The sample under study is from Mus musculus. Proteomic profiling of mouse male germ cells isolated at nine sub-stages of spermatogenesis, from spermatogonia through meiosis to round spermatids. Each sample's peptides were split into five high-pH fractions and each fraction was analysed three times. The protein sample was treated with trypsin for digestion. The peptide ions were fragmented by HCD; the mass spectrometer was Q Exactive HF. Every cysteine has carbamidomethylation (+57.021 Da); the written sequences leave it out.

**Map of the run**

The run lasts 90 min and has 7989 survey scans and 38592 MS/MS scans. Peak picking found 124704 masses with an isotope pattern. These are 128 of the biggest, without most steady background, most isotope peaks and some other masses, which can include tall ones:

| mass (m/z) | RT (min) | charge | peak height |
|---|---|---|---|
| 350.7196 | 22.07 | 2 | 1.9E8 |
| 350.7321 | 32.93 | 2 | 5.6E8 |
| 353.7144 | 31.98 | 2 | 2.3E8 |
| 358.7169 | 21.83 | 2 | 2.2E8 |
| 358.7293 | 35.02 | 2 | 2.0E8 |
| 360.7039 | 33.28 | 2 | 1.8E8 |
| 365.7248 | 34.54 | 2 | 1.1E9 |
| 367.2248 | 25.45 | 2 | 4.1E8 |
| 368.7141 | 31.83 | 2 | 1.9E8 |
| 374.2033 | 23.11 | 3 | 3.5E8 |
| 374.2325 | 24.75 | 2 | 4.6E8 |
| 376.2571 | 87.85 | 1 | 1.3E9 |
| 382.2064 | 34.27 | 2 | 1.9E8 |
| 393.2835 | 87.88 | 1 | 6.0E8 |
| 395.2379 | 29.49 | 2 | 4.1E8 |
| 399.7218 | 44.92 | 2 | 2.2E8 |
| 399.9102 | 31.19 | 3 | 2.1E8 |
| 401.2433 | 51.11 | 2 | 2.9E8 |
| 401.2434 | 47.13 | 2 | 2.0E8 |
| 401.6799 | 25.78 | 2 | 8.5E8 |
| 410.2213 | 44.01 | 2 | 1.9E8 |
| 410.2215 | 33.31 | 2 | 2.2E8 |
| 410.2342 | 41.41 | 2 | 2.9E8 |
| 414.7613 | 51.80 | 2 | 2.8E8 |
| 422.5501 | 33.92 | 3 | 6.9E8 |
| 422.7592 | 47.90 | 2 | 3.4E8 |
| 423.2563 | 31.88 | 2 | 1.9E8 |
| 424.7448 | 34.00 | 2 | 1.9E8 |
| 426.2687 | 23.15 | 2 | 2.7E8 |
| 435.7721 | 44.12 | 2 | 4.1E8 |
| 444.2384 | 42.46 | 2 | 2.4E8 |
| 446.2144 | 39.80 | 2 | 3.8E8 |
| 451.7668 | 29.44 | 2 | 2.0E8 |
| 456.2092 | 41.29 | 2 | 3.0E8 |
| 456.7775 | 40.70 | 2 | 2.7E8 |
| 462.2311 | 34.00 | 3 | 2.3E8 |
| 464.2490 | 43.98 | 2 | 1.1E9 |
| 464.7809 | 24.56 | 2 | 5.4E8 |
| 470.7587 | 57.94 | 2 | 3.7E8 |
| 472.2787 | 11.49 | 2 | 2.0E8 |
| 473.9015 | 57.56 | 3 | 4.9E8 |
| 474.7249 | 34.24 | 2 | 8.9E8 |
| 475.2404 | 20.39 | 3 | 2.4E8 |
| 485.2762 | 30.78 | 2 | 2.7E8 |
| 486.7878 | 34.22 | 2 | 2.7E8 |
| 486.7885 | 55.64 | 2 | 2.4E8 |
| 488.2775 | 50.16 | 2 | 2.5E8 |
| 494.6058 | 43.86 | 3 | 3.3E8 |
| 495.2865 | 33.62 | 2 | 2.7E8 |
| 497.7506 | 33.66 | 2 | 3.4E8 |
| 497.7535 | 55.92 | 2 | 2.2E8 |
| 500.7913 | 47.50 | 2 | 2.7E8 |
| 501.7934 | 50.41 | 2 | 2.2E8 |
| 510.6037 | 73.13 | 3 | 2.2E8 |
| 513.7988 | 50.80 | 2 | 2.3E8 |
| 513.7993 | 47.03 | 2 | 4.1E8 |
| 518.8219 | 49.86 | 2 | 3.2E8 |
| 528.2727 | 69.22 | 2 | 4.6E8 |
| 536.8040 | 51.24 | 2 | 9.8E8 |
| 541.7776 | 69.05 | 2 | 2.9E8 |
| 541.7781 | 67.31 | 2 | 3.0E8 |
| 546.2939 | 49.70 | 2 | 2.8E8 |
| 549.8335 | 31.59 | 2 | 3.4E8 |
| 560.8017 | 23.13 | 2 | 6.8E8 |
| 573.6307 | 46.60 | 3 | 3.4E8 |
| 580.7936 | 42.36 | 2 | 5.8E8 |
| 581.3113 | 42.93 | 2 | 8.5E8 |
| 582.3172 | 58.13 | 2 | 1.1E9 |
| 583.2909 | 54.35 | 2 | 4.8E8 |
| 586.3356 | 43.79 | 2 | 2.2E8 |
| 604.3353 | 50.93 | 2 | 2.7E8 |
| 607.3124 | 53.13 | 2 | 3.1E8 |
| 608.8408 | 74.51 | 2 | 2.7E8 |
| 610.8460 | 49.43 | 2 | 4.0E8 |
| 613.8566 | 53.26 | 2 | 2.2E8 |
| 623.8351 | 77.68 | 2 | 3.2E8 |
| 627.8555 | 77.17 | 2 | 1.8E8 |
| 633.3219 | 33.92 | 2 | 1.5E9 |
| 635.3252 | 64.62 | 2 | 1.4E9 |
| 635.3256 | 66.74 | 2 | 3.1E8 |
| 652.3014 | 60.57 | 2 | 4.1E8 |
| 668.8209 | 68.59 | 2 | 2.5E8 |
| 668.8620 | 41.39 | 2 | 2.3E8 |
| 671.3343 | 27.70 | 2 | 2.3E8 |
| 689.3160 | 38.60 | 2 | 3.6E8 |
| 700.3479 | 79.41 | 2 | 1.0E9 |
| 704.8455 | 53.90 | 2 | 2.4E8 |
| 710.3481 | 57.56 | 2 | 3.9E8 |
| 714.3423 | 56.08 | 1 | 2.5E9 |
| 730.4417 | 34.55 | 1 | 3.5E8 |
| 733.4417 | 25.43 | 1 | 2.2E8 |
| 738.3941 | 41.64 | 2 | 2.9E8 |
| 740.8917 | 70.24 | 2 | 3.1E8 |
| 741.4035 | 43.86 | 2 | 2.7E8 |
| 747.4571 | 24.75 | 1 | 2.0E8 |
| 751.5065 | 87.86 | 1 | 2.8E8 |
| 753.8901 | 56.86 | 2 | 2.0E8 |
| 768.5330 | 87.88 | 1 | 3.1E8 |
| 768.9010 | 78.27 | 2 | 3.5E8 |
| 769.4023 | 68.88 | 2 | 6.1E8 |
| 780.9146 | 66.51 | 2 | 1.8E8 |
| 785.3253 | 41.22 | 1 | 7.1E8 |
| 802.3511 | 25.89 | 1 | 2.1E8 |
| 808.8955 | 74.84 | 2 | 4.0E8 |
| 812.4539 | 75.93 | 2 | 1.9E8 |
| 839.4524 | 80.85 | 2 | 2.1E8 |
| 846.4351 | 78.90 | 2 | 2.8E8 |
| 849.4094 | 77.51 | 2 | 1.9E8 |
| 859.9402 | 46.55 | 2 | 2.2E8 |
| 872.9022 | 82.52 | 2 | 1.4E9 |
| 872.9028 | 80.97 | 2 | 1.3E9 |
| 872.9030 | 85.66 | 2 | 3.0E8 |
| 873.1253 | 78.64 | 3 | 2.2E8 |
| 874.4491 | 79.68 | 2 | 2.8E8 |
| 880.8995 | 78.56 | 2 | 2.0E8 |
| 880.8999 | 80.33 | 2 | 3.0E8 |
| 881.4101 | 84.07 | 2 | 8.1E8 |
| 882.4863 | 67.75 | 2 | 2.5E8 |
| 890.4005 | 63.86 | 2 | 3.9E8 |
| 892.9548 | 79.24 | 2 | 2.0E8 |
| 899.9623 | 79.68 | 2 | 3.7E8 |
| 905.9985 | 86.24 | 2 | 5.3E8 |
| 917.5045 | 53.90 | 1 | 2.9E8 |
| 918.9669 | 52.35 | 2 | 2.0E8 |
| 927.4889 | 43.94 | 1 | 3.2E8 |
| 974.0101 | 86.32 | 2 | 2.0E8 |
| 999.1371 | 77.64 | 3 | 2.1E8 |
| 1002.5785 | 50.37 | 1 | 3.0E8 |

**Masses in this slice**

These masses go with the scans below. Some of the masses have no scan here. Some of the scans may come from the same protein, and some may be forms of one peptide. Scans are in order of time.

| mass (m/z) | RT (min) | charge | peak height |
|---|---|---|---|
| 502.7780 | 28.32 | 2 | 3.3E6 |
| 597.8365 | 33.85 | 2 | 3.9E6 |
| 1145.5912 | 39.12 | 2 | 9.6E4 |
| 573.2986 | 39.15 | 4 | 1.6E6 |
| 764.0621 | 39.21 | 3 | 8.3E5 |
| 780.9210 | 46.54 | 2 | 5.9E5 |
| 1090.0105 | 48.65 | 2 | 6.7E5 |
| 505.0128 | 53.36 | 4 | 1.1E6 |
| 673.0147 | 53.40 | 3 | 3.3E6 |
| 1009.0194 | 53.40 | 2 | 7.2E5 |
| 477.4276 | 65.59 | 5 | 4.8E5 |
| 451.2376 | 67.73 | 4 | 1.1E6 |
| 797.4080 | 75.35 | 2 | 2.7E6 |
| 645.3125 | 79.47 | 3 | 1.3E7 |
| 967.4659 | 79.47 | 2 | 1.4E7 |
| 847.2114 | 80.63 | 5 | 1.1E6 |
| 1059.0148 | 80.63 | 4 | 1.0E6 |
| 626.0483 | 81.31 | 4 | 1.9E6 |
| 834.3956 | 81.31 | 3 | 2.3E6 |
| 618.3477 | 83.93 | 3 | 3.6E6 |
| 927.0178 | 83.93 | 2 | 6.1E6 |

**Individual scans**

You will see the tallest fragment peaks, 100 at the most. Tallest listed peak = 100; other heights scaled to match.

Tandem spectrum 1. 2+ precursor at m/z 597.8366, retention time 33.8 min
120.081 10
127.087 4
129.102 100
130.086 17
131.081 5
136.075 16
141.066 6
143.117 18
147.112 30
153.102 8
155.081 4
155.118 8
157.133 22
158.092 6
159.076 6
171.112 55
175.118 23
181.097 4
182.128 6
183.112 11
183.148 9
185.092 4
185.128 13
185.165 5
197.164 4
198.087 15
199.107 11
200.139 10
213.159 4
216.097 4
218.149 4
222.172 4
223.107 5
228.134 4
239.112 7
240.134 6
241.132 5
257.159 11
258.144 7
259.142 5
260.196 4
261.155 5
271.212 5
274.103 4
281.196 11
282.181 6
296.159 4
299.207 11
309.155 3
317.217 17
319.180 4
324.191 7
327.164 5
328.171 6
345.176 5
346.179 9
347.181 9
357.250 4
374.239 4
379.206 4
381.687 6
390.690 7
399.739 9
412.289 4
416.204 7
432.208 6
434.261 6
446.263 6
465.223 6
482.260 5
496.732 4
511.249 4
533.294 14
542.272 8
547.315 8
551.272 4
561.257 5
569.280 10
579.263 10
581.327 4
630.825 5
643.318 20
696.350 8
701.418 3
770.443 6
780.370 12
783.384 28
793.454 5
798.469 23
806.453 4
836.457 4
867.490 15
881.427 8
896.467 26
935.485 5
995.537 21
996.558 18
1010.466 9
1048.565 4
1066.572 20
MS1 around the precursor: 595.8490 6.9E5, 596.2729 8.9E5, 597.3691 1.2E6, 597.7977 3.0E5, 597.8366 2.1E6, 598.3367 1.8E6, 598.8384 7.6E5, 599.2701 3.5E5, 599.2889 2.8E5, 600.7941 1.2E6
Ranked matches:
* KAVLSYSEGLK, probability 0.99
Protein: Tetratricopeptide repeat protein 4 (Ttc4, Q8R3H9)
Fragment matches: y1-H2O 129.102; y1-NH3 130.086; imm(Y) 136.075; y1 147.112; b2-H2O 182.128; b2-NH3 183.112; b2 200.139; y5-H2O 2+ 258.144; y2 260.196; a3 271.212; int. SEG 274.103; b3-H2O 281.196; b3-NH3 282.181; b3 299.207; y3 317.217; b4 412.289; y4 446.263; y5 533.294; y6 696.350; y7 783.384; y8 896.467; b9 935.485; y9 995.537; b10 1048.565; y10 1066.572

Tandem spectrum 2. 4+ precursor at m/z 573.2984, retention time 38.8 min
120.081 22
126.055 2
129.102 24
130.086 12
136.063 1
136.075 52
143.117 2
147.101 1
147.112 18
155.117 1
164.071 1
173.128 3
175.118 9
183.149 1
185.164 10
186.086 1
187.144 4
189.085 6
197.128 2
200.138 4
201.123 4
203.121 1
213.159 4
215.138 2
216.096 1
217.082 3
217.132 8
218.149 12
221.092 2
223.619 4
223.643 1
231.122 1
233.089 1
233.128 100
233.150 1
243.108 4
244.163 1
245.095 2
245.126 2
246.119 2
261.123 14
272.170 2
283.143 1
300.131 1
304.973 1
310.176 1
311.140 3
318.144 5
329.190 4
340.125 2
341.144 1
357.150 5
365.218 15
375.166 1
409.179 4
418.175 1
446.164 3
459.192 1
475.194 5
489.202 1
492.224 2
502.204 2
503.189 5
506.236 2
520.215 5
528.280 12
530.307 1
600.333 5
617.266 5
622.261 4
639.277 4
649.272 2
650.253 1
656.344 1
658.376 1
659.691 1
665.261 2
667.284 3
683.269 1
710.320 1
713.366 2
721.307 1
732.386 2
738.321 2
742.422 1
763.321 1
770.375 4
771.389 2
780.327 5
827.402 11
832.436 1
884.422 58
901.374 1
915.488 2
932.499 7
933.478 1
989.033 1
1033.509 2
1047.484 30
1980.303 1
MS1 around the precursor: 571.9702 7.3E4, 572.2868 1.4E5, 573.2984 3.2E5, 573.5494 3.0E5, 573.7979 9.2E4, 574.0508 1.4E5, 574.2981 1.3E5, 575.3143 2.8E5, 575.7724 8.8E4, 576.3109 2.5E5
Ranked matches:
* SEPFSTSLRPEPPKHPENIK, probability 0.90
Protein: Bromodomain-containing protein 4 (Brd4, Q9ESU6)
Fragment matches: imm(F) 120.081; y1-H2O 129.102; y1-NH3 130.086; y1 147.112; a2 189.085; b2 217.082; y9 2+ 530.307; y5 600.333; b6 649.272; y17 3+ 659.691; y16 2+ 915.488; y17 2+ 989.033

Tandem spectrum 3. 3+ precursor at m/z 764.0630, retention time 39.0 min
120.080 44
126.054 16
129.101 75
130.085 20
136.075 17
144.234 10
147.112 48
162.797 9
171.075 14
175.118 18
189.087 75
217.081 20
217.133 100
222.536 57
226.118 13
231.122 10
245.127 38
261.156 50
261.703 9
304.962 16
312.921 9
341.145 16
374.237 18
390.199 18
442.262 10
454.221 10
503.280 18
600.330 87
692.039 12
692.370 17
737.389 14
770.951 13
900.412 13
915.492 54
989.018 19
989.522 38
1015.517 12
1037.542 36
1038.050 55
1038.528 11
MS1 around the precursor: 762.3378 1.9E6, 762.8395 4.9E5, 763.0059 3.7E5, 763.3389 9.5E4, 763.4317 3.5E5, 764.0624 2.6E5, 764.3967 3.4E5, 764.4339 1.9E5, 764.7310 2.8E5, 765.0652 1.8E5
Same neutral mass as scan 2, at another charge and at about the same time. Recurring here: that scan's b2, y1, y5, y16 2+ and y17 2+.
Ranked matches:
* SEPFSTSLRPEPPKHPENIK, probability 0.90
Protein: Bromodomain-containing protein 4 (Brd4, Q9ESU6)
Fragment matches: imm(F) 120.080; y1-H2O 129.101; y1-NH3 130.085; y1 147.112; a2 189.087; b2 217.081; int. PEN 341.145; y3 374.237; y4 503.280; y5 600.330; y18 3+ 692.039; y18 3+ isotope 692.370; y6 737.389; y16 2+ 915.492; y17 2+ 989.018; y17 2+ isotope 989.522; y18 2+ 1037.542; y18 2+ isotope 1038.050

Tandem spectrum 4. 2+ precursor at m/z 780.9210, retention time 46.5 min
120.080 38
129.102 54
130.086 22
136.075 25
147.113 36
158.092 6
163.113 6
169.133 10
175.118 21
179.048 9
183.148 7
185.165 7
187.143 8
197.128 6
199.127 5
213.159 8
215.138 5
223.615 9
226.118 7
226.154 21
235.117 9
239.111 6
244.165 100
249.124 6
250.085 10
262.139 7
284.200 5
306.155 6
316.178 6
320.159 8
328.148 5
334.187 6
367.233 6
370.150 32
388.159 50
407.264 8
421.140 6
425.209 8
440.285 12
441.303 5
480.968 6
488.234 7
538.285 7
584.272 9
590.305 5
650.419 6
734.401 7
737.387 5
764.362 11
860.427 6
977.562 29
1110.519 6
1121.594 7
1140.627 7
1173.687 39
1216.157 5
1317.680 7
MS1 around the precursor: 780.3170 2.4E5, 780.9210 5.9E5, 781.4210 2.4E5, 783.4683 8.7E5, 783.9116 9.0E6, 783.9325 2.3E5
Ranked matches:
* SYHPVPTEPLPVPK, probability 0.90
Protein: Anaphase-promoting complex subunit 1 (Anapc1, P53995)
Fragment matches: y1-H2O 129.102; y1-NH3 130.086; imm(Y) 136.075; y1 147.113; int. PV-CO 169.133; int. PV 197.128; y2-H2O 226.154; int. HP 235.117; y2 244.165; int. PTE 328.148; int. HPV 334.187; b3-H2O 370.150; b3 388.159; int. PLPV 407.264; y4 440.285; int. PTEPL 538.285; b5 584.272; y6 650.419; b7-H2O 764.362; y9 977.562; y11 1173.687; b12 1317.680

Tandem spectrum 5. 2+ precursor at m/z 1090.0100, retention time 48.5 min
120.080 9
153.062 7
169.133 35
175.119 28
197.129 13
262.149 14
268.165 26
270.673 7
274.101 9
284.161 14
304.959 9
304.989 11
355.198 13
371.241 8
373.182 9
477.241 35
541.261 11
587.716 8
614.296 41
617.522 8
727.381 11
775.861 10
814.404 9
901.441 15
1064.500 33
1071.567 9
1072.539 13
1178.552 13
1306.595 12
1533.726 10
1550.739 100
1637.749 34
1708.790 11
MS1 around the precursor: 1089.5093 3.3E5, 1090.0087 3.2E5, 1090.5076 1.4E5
Ranked matches:
* GESPVASPFQNYSSIHSQSR isolated at M+1, probability 0.99
Protein: Anaphase-promoting complex subunit 1 (Anapc1, P53995)
Fragment matches: imm(F) 120.080; int. PV-CO 169.133; y1 175.119; int. PV 197.129; y2 262.149; int. PVA 268.165; b3 274.101; int. SPV 284.161; int. SPVA 355.198; y3-NH3 373.182; y4 477.241; b6 541.261; y5 614.296; y6 727.381; y13 2+ 775.861; y7 814.404; y8 901.441; y9 1064.500; y10 1178.552; y11 1306.595; y13-NH3 1533.726; y13 1550.739; y14 1637.749; y15 1708.790

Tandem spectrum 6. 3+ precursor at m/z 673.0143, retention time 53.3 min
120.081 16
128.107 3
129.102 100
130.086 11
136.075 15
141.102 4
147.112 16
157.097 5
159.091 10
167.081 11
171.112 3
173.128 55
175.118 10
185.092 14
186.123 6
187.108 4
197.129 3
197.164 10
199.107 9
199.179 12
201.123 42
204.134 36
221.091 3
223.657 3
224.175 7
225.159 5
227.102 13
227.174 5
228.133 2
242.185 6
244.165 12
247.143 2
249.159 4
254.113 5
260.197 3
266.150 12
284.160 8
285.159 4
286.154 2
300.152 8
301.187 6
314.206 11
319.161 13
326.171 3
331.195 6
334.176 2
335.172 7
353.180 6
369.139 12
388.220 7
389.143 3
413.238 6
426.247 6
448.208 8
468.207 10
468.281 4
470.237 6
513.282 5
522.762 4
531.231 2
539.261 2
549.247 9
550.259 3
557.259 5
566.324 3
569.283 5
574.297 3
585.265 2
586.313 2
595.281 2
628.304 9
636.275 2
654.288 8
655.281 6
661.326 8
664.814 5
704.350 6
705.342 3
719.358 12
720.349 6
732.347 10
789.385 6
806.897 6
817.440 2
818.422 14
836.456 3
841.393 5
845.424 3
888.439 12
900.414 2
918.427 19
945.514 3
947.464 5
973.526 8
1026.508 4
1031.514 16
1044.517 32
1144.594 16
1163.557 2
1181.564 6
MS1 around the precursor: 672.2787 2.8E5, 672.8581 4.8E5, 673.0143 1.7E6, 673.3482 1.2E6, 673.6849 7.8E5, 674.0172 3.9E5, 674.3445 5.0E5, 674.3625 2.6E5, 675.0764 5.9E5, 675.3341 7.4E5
Ranked matches:
* KLYGVQFHPEVGLTEN[+0.9840]GK, probability 0.99
Protein: GMP synthase [glutamine-hydrolyzing] (Gmps, Q3THK7)
Fragment matches: imm(F) 120.081; y1-H2O 129.102; y1-NH3 130.086; imm(Y) 136.075; y1 147.112; y2-H2O 186.123; y2-NH3 187.108; y2 204.134; b2-H2O 224.175; b2-NH3 225.159; b2 242.185; y3 319.161; int. PEV 326.171; int. LYG 334.176; b3-NH3 388.220; y4 448.208; y10 2+ 522.762; y5-H2O 531.231; y5 549.247; y7 719.358; y13-NH3 2+ 720.349; y15 2+ 806.897; y8 818.422; b7 836.456; y16 2+ 888.439; y9 947.464; b8 973.526; y10-H2O 1026.508; y10 1044.517; y11-H2O 1163.557; y11 1181.564

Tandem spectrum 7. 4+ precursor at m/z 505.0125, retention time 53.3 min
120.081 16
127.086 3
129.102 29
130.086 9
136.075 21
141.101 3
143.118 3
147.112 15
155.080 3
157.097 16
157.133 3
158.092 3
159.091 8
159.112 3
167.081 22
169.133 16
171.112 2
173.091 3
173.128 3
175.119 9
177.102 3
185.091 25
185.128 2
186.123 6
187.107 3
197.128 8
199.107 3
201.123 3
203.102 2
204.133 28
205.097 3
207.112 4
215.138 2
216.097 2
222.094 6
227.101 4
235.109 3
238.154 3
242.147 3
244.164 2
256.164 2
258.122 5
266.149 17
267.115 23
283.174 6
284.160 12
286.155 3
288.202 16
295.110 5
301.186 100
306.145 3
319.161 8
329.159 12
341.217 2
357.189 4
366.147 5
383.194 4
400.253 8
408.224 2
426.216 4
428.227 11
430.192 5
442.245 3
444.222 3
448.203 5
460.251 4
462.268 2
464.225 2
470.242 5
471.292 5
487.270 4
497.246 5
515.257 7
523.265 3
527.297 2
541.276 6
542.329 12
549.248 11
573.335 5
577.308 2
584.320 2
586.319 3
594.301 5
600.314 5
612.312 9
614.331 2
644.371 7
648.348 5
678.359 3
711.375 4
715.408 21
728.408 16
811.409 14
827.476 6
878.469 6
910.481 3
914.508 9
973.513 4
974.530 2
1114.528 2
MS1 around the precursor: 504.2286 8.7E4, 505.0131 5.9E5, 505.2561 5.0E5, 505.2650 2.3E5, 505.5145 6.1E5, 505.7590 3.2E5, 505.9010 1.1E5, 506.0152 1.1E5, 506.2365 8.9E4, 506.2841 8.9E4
Same neutral mass as scan 6, at another charge and at about the same time. Shared peaks include scan 6's b8, y1, y2, y3, y4 and y5.
Ranked matches:
* KLYGVQFHPEVGLTEN[+0.9840]GK, probability 0.99
Protein: GMP synthase [glutamine-hydrolyzing] (Gmps, Q3THK7)
Fragment matches: imm(F) 120.081; y1-H2O 129.102; y1-NH3 130.086; imm(Y) 136.075; y1 147.112; y2-H2O 186.123; y2-NH3 187.107; y2 204.133; y3 319.161; y4-H2O 430.192; y4 448.203; b4 462.268; b8 2+ 487.270; y5 549.248; b10 2+ 600.314; b12 2+ 678.359; b8 973.513

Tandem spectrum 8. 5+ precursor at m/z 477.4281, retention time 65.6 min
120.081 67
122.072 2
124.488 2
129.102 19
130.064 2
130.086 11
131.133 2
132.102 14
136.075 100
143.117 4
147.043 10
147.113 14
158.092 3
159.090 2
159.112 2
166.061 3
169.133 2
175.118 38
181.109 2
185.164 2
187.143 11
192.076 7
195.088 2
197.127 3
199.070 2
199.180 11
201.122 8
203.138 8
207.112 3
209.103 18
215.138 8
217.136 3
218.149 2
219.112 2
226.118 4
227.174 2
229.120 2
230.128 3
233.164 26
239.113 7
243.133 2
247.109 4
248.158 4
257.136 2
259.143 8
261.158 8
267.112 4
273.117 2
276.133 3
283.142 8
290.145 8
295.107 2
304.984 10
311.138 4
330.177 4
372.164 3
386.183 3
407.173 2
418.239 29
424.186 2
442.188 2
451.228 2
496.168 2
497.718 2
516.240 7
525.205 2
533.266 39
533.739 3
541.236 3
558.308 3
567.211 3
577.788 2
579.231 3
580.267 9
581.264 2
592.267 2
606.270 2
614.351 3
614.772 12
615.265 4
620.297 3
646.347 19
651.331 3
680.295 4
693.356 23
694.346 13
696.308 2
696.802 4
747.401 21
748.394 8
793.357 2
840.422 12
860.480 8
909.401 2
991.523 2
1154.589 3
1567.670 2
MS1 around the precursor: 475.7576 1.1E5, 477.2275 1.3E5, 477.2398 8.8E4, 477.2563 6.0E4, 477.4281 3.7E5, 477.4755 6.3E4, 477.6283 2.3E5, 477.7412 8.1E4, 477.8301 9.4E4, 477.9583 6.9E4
Ranked matches:
* YAHENDITHFYMLTIDKDR isolated at M+1, probability 0.99
Protein: Histone-lysine N-methyltransferase NSD2 (Nsd2, Q8BVE8)
Fragment matches: imm(F) 120.081; imm(Y) 136.075; y1-NH3 158.092; y1 175.118; int. AH-CO 181.109; int. IT-CO 187.143; int. IT-H2O 197.127; a2 207.112; int. AH 209.103; int. IT 215.138; int. TH 239.113; y2-NH3 273.117; int. FY-CO 283.142; y2 290.145; int. FY 311.138; b3 372.164; int. THF 386.183; y3 418.239; y4-NH3 516.240; y4 533.266; b9 2+ 541.236; y9 2+ 577.788; b10 2+ 614.772; y5 646.347; y10 2+ 651.331; b11 2+ 696.308; y6 747.401; y7 860.480; y8 991.523; y9 1154.589

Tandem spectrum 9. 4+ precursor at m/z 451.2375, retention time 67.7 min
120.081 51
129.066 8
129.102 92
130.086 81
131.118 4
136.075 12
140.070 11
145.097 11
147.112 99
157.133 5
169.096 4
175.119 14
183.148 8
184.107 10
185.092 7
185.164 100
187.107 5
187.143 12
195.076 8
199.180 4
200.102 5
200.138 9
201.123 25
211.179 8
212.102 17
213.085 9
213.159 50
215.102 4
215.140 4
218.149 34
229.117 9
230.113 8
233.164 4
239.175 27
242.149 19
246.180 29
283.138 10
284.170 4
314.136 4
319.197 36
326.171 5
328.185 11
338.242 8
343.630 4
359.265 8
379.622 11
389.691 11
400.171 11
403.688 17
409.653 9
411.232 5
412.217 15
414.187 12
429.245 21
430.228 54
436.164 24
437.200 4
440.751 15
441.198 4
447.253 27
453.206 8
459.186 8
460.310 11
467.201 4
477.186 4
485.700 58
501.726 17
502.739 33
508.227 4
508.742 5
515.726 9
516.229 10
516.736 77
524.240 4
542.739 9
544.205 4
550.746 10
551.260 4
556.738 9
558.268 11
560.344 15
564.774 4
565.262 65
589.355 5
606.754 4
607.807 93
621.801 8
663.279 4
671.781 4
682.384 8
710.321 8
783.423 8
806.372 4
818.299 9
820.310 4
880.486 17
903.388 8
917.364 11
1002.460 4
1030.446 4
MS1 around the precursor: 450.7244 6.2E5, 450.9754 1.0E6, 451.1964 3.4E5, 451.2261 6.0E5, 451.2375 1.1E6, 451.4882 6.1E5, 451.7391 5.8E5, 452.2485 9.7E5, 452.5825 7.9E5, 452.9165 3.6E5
Ranked matches:
* VLVDINNPEPLIQTAK with a calcium ion in place of two protons (+37.947 Da); the site is not settled, probability 0.40
Protein: T-complex protein 1 subunit epsilon (Cct5, P80316), if the peptide is right
Fragment matches: y1-H2O 129.102; y1-NH3 130.086; y1 147.112; a2 185.164; y2-H2O 200.138; y2-NH3 201.123; b2 213.159; y2 218.149; y3 319.197; y4-H2O 429.245; y4-NH3 430.228; y4 447.253; y5 560.344; b7 806.372

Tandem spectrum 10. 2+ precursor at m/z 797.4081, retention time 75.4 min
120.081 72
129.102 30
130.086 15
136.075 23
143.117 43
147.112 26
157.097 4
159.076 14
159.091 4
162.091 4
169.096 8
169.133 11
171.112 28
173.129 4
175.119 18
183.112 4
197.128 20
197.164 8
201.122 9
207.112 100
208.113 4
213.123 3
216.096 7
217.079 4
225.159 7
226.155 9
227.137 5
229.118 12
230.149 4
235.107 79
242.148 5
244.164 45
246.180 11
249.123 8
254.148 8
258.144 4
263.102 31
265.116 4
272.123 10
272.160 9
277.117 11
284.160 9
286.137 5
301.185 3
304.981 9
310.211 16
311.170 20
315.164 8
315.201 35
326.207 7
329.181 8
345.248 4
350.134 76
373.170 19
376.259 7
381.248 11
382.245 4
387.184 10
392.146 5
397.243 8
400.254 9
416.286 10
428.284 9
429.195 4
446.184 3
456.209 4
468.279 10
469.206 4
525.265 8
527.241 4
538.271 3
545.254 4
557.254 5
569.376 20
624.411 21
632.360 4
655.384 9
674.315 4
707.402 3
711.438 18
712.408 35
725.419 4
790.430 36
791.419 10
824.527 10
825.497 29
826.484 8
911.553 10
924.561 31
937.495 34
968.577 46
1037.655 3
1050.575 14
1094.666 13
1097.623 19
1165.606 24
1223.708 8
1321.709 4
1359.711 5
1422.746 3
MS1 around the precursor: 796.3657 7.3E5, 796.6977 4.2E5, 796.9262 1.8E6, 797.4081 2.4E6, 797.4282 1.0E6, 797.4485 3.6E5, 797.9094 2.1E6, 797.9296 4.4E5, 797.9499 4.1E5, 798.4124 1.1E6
Ranked matches:
* SFDFEGSLSPVIAPK, probability 0.99
Protein: Anaphase-promoting complex subunit 1 (Anapc1, P53995)
Fragment matches: imm(F) 120.081; y1-H2O 129.102; y1-NH3 130.086; y1 147.112; a2 207.112; a2 isotope 208.113; y2-H2O 226.155; y2-NH3 227.137; b2 235.107; y2 244.164; int. GSL 258.144; int. SPV 284.160; int. PVI 310.211; y3 315.201; b3 350.134; int. PVIA 381.248; int. EGSL 387.184; int. DFE 392.146; int. LSPV 397.243; y4 428.284; y6 624.411; y7 711.438; y8 824.527; y9 911.553; y10 968.577; y11 1097.623; y13 1359.711

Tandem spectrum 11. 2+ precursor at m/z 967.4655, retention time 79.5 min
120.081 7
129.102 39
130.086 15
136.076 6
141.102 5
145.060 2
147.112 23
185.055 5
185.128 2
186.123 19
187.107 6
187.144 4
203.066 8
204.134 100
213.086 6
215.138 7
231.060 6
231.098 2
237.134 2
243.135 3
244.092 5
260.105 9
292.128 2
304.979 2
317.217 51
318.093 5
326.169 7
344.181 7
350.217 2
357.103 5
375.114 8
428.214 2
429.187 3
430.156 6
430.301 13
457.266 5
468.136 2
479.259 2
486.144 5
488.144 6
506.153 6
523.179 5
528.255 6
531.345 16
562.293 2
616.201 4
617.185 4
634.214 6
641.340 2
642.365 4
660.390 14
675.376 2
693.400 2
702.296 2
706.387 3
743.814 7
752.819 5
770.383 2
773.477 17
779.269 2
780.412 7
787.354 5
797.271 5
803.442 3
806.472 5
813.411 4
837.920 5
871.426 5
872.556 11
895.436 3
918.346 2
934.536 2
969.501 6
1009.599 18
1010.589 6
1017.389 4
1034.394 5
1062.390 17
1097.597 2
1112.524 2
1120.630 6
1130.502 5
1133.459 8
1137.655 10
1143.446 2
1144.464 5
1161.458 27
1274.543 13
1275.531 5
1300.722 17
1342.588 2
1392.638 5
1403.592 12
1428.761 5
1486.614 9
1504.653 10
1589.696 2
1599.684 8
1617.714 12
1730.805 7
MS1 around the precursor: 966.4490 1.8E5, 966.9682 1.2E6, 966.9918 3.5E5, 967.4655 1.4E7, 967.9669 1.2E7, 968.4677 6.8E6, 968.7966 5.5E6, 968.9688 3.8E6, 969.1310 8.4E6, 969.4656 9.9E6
Ranked matches:
* GSN[+0.9840]DMQYQHVIETLIGK, probability 0.99
Protein: T-complex protein 1 subunit epsilon (Cct5, P80316)
Fragment matches: y1-H2O 129.102; y1-NH3 130.086; imm(Y) 136.076; b2 145.060; y1 147.112; int. SN[+0.9840]-H2O 185.055; y2-H2O 186.123; y2-NH3 187.107; int. TL-CO 187.144; int. SN[+0.9840] 203.066; y2 204.134; int. ET-H2O 213.086; int. TL 215.138; int. N[+0.9840]D 231.060; int. ET 231.098; int. HV 237.134; int. IE 243.135; int. MQ 260.105; int. QY 292.128; y3 317.217; int. SN[+0.9840]D 318.093; int. IET-H2O 326.169; int. IET 344.181; int. HVI 350.217; b4-H2O 357.103; b4 375.114; int. YQH 429.187; y4 430.301; int. IETL 457.266; int. HVIE 479.259; b5-H2O 488.144; b5 506.153; b9-NH3 2+ 523.179; int. YQHV 528.255; y5 531.345; b6-H2O 616.201; b6-NH3 617.185; b6 634.214; y6 660.390; b12 2+ 702.296; y12-NH3 2+ 706.387; b13-H2O 2+ 743.814; b13 2+ 752.819; y7 773.477; b7-H2O 779.269; y13 2+ 780.412; b7 797.271; y14 2+ 837.920; y15 2+ 895.436; y9 1009.599; a9 1034.394; b9 1062.390; y10-NH3 1120.630; a10 1133.459; y10 1137.655; b10-H2O 1143.446; b10 1161.458; b11 1274.543; y11 1300.722; b12 1403.592; b13-H2O 1486.614; b14 1617.714; b15 1730.805

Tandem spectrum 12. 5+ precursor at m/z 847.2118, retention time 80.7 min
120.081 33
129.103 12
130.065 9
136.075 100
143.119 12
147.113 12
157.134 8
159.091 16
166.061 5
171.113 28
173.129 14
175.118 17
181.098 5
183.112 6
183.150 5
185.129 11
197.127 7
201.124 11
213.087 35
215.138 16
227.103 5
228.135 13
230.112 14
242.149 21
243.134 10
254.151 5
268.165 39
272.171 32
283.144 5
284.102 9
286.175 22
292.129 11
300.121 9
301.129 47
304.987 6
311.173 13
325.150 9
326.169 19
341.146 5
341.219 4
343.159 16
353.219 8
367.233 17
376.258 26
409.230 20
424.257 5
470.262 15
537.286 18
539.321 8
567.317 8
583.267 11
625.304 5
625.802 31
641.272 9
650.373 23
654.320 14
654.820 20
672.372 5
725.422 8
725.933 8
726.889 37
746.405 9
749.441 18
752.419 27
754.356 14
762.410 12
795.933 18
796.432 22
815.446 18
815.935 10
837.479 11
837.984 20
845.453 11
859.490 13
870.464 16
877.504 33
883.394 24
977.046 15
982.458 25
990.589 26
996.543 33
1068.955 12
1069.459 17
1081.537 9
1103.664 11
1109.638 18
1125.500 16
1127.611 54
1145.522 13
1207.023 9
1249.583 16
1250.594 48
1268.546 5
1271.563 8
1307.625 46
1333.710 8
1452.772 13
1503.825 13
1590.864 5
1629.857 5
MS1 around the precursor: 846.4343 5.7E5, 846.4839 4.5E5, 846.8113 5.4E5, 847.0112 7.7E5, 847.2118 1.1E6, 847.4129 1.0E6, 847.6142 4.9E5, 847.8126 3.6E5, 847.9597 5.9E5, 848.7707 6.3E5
Ranked matches:
* YHPENLEVYFEDEDRAELYQVSPDSTLLQVLQHPR isolated at M+2, probability 0.98
Protein: Tetratricopeptide repeat protein 4 (Ttc4, Q8R3H9)
Fragment matches: imm(F) 120.081; imm(Y) 136.075; y1 175.118; y2 272.171; int. SPD 300.121; b2 301.129; int. PEN 341.146; int. LQV 341.219; y3 409.230; y4 537.286; int. PENLE 583.267; b5 641.272; y5 650.373; y6 749.441; y13 2+ 752.419; b6 754.356; y14 2+ 795.933; y14 2+ isotope 796.432; y15 2+ 845.453; y7 877.504; b7 883.394; b8 982.458; y8 990.589; b17 2+ 1068.955; b17 2+ isotope 1069.459; y9 1103.664; b18 2+ 1125.500; b9 1145.522; b19 2+ 1207.023; y13 1503.825; y14 1590.864

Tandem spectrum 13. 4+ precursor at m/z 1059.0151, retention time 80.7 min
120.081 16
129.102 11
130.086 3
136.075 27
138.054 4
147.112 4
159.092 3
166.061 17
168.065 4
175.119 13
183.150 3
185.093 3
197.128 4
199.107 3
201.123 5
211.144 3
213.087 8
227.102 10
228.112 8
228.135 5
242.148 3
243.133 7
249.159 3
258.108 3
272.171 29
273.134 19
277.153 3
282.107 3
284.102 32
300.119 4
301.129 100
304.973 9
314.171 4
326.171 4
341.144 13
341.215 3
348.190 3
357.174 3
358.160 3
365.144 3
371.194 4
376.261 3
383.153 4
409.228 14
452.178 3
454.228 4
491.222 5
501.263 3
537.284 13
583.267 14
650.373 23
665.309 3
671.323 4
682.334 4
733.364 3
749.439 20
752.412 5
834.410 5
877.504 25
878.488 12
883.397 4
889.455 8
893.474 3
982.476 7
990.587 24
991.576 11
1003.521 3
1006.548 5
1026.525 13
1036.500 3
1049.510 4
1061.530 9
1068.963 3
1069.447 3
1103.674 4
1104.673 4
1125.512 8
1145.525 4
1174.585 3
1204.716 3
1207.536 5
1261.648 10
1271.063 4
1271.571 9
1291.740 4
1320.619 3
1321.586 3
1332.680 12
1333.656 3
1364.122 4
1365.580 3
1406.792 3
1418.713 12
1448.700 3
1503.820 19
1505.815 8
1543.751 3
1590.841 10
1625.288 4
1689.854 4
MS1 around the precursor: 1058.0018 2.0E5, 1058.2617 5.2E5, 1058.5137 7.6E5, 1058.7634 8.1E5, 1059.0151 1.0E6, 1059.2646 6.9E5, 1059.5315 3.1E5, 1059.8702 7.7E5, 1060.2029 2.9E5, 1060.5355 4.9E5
Ranked matches:
* YHPENLEVYFEDEDRAELYQVSPDSTLLQVLQHPR isolated at M+3, probability 0.98
Protein: Tetratricopeptide repeat protein 4 (Ttc4, Q8R3H9)
Fragment matches: imm(F) 120.081; imm(Y) 136.075; y1 175.119; int. SP 185.093; int. PE-CO 199.107; int. PD 213.087; int. PE 227.102; int. NL 228.135; int. LQ 242.148; int. LE 243.133; int. LY-CO 249.159; y2 272.171; a2 273.134; int. LY 277.153; int. SPD-H2O 282.107; int. SPD 300.119; b2 301.129; int. AEL 314.171; int. PEN 341.144; int. ENL 357.174; y3 409.228; int. PENL 454.228; y4 537.284; int. PENLE 583.267; y5 650.373; y6 749.439; y13 2+ 752.412; y7 877.504; b7 883.397; b8 982.476; y8 990.587; b17 2+ 1068.963; y9 1103.674; y9 isotope 1104.673; b18 2+ 1125.512; b9 1145.525; y10 1204.716; b20 2+ 1271.063; b20 2+ isotope 1271.571; y11 1291.740; b21 2+ 1320.619; b22 2+ 1364.122; y12 1406.792; y13 1503.820; y14 1590.841

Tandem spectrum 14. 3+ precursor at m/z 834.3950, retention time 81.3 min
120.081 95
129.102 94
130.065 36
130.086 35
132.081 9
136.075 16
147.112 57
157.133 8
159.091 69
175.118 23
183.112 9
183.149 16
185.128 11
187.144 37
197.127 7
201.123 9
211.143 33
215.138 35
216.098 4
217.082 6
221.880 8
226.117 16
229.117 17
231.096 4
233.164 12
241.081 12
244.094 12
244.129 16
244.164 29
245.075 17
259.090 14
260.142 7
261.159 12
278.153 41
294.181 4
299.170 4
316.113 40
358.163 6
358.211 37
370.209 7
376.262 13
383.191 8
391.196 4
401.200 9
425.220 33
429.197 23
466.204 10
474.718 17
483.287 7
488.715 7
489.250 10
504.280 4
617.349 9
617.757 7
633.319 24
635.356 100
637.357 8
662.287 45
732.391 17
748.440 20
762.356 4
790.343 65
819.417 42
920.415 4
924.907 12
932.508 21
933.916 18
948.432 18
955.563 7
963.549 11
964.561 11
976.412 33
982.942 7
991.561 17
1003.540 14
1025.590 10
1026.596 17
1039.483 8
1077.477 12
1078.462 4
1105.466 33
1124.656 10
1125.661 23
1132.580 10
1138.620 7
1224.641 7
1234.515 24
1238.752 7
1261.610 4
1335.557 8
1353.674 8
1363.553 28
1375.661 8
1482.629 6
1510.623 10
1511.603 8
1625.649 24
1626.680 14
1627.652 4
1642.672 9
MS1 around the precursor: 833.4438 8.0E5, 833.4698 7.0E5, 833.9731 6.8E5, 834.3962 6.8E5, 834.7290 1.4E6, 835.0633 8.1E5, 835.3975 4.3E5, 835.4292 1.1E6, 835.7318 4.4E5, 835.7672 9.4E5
Ranked matches:
* GGFREDQWEEEFDKIPLFMK, probability 0.99
Protein: Tetratricopeptide repeat protein 4 (Ttc4, Q8R3H9)
Fragment matches: imm(F) 120.081; y1-H2O 129.102; y1-NH3 130.086; y1 147.112; imm(W) 159.091; int. IP-CO 183.149; int. IP 211.143; int. DQ-CO 216.098; int. ED-CO 217.082; int. EE-CO 231.096; int. LF-CO 233.164; int. EE-H2O 241.081; int. DQ 244.094; int. DK 244.129; int. ED 245.075; int. EE 259.090; y2-H2O 260.142; int. LF 261.159; y2 278.153; int. PLF 358.211; int. FDK 391.196; y3 425.220; b8 2+ 488.715; int. PLFM 489.250; int. FDKI 504.280; b10 2+ 617.757; y5 635.356; b6 662.287; y6 748.440; b7 790.343; b15-H2O 2+ 924.907; b15 2+ 933.916; y8 991.561; a9 1077.477; b9 1105.466; y9 1138.620; b10 1234.515; a11 1335.557; b11 1363.553; a12 1482.629; b12 1510.623; b13 1625.649

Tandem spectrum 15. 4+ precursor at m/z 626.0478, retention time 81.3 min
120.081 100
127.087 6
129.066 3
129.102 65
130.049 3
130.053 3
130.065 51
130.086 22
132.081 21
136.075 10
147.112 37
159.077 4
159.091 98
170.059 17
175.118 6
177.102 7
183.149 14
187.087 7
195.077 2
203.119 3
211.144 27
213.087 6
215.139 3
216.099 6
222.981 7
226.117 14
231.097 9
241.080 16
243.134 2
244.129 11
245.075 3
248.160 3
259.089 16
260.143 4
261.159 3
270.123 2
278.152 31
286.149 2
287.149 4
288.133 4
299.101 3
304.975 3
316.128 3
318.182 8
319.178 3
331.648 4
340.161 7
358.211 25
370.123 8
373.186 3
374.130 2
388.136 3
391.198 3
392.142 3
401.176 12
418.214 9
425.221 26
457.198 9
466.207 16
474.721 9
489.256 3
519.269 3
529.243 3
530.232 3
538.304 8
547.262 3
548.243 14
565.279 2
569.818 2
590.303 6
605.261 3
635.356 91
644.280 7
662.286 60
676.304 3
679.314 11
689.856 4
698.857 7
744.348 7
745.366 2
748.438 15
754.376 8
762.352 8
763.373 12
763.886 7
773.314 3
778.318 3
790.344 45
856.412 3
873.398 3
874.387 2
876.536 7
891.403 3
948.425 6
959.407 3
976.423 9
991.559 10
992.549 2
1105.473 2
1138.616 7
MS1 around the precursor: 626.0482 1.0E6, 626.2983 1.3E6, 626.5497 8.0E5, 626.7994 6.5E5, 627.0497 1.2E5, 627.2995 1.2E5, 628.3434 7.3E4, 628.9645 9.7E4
The same neutral mass as scan 14, at another charge and at about the same time. Recurring here: that scan's b9, y1, y2, y3, y5, y6, y8 and y9.
Ranked matches:
* GGFREDQWEEEFDKIPLFMK, probability 0.99
Protein: Tetratricopeptide repeat protein 4 (Ttc4, Q8R3H9)
Fragment matches: imm(F) 120.081; y1-H2O 129.102; y1-NH3 130.086; y1 147.112; imm(W) 159.091; int. IP-CO 183.149; int. IP 211.144; int. EE-CO 231.097; int. EE-H2O 241.080; int. DK 244.129; int. ED 245.075; int. EE 259.089; y2-H2O 260.143; int. LF 261.159; y2 278.152; int. RE 286.149; int. WE-CO 288.133; int. WE 316.128; y5 2+ 318.182; b6 2+ 331.648; int. PLF 358.211; int. EEE-H2O 370.123; int. EFD-H2O 374.130; int. EEE 388.136; int. FDK 391.198; int. EFD 392.142; int. RED 401.176; b4 418.214; y3 425.221; b5-H2O 529.243; b5-NH3 530.232; y4 538.304; b5 547.262; int. FRED 548.243; y9 2+ 569.818; y5 635.356; b6-H2O 644.280; b6 662.286; y11-H2O 2+ 689.856; y11 2+ 698.857; y6 748.438; y12-H2O 2+ 754.376; a7 762.352; y12 2+ 763.373; b7-NH3 773.314; b7 790.344; y13 2+ 856.412; y7 876.536; a8 948.425; b8-NH3 959.407; b8 976.423; y8 991.559; b9 1105.473; y9 1138.616

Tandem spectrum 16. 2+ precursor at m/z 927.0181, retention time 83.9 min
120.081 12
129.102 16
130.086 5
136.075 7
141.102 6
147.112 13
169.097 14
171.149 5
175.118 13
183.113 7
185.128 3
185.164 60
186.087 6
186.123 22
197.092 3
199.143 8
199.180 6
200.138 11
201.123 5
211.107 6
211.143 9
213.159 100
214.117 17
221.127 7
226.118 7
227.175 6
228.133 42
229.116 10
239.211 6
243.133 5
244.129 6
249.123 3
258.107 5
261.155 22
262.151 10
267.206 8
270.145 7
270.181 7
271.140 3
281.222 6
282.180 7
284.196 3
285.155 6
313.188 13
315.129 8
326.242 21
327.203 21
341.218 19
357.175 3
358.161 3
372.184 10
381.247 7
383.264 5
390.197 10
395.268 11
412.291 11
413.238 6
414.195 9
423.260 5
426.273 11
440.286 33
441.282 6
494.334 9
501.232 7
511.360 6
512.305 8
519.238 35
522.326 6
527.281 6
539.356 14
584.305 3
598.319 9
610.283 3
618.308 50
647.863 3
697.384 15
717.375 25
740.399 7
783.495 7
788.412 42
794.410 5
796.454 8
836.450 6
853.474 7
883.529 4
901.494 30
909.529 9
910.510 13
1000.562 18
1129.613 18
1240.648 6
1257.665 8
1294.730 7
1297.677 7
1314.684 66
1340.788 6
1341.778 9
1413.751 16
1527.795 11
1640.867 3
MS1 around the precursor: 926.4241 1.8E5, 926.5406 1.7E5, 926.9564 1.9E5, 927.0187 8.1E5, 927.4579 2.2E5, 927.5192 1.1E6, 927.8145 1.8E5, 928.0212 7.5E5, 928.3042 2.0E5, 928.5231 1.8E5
Ranked matches:
* VLLNVGQEVIAVVEENK, probability 0.99
Protein: RNA helicase Mov10l1 (Mov10l1, Q99MV5)
Fragment matches: y1-H2O 129.102; y1-NH3 130.086; y1 147.112; int. VV-CO 171.149; int. IA 185.128; a2 185.164; int. GQ 186.087; int. NV-CO 186.123; int. VV 199.143; int. LL-CO 199.180; int. LN-CO 200.138; int. EV-CO 201.123; int. EV-H2O 211.107; b2 213.159; int. NV 214.117; int. LL 227.175; int. LN 228.133; int. EV 229.116; y2-NH3 244.129; int. QE 258.107; y2 261.155; int. AVV 270.181; int. NVG 271.140; int. VIA 284.196; int. VGQ 285.155; int. GQE 315.129; b3 326.242; int. LNV 327.203; int. LLN 341.218; int. QEV 357.175; int. VEE 358.161; y3-H2O 372.184; int. VIAV 383.264; y3 390.197; a4 412.291; int. EVIA 413.238; int. VGQE 414.195; b4-NH3 423.260; b4 440.286; y4-H2O 501.232; a5 511.360; y4 519.238; b5-NH3 522.326; b5 539.356; y5 618.308; y6 717.375; y7 788.412; b8-NH3 836.450; b8 853.474; y8 901.494; y9 1000.562; y10 1129.613; y11-NH3 1240.648; y11 1257.665; y12 1314.684; y13 1413.751; y14 1527.795; y15 1640.867

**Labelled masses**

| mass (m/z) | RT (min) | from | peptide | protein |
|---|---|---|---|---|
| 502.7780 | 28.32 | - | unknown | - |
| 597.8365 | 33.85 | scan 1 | KAVLSYSEGLK | Ttc4 |
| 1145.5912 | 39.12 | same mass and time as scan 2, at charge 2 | SEPFSTSLRPEPPKHPENIK | Brd4 |
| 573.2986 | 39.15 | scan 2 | SEPFSTSLRPEPPKHPENIK | Brd4 |
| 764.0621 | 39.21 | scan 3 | SEPFSTSLRPEPPKHPENIK | Brd4 |
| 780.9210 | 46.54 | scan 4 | SYHPVPTEPLPVPK | Anapc1 |
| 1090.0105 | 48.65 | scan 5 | GESPVASPFQNYSSIHSQSR isolated at M+1 | Anapc1 |
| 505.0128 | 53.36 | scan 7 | KLYGVQFHPEVGLTEN[+0.9840]GK | Gmps |
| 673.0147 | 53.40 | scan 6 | KLYGVQFHPEVGLTEN[+0.9840]GK | Gmps |
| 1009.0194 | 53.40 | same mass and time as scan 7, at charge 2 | KLYGVQFHPEVGLTEN[+0.9840]GK | Gmps |
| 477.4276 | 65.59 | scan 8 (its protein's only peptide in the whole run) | YAHENDITHFYMLTIDKDR isolated at M+1 | Nsd2 (rests on one peptide) |
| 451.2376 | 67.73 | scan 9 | VLVDINNPEPLIQTAK plus a calcium ion in place of two protons (+37.947 Da), site not determined (only a guess) | Cct5, if the peptide is right |
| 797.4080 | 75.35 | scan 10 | SFDFEGSLSPVIAPK | Anapc1 |
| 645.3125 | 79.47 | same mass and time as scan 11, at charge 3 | GSN[+0.9840]DMQYQHVIETLIGK | Cct5 |
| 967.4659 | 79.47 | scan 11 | GSN[+0.9840]DMQYQHVIETLIGK | Cct5 |
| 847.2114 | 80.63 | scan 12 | YHPENLEVYFEDEDRAELYQVSPDSTLLQVLQHPR isolated at M+2 | Ttc4 |
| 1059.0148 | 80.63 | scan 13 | YHPENLEVYFEDEDRAELYQVSPDSTLLQVLQHPR isolated at M+3 | Ttc4 |
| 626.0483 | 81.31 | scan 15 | GGFREDQWEEEFDKIPLFMK | Ttc4 |
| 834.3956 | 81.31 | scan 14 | GGFREDQWEEEFDKIPLFMK | Ttc4 |
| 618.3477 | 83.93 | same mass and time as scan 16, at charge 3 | VLLNVGQEVIAVVEENK | Mov10l1 |
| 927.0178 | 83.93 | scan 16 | VLLNVGQEVIAVVEENK | Mov10l1 |

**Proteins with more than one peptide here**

- Scans 1, 12, 13, 14 and 15: 3 peptides of Tetratricopeptide repeat protein 4 (Ttc4, Q8R3H9). These scans cover residues 28-47, 97-107 and 321-355 of its 386 residues.
- Scans 4, 5 and 10: 3 peptides of Anaphase-promoting complex subunit 1 (Anapc1, P53995). These scans cover residues 311-330, 680-694 and 1091-1104 of its 1944 residues.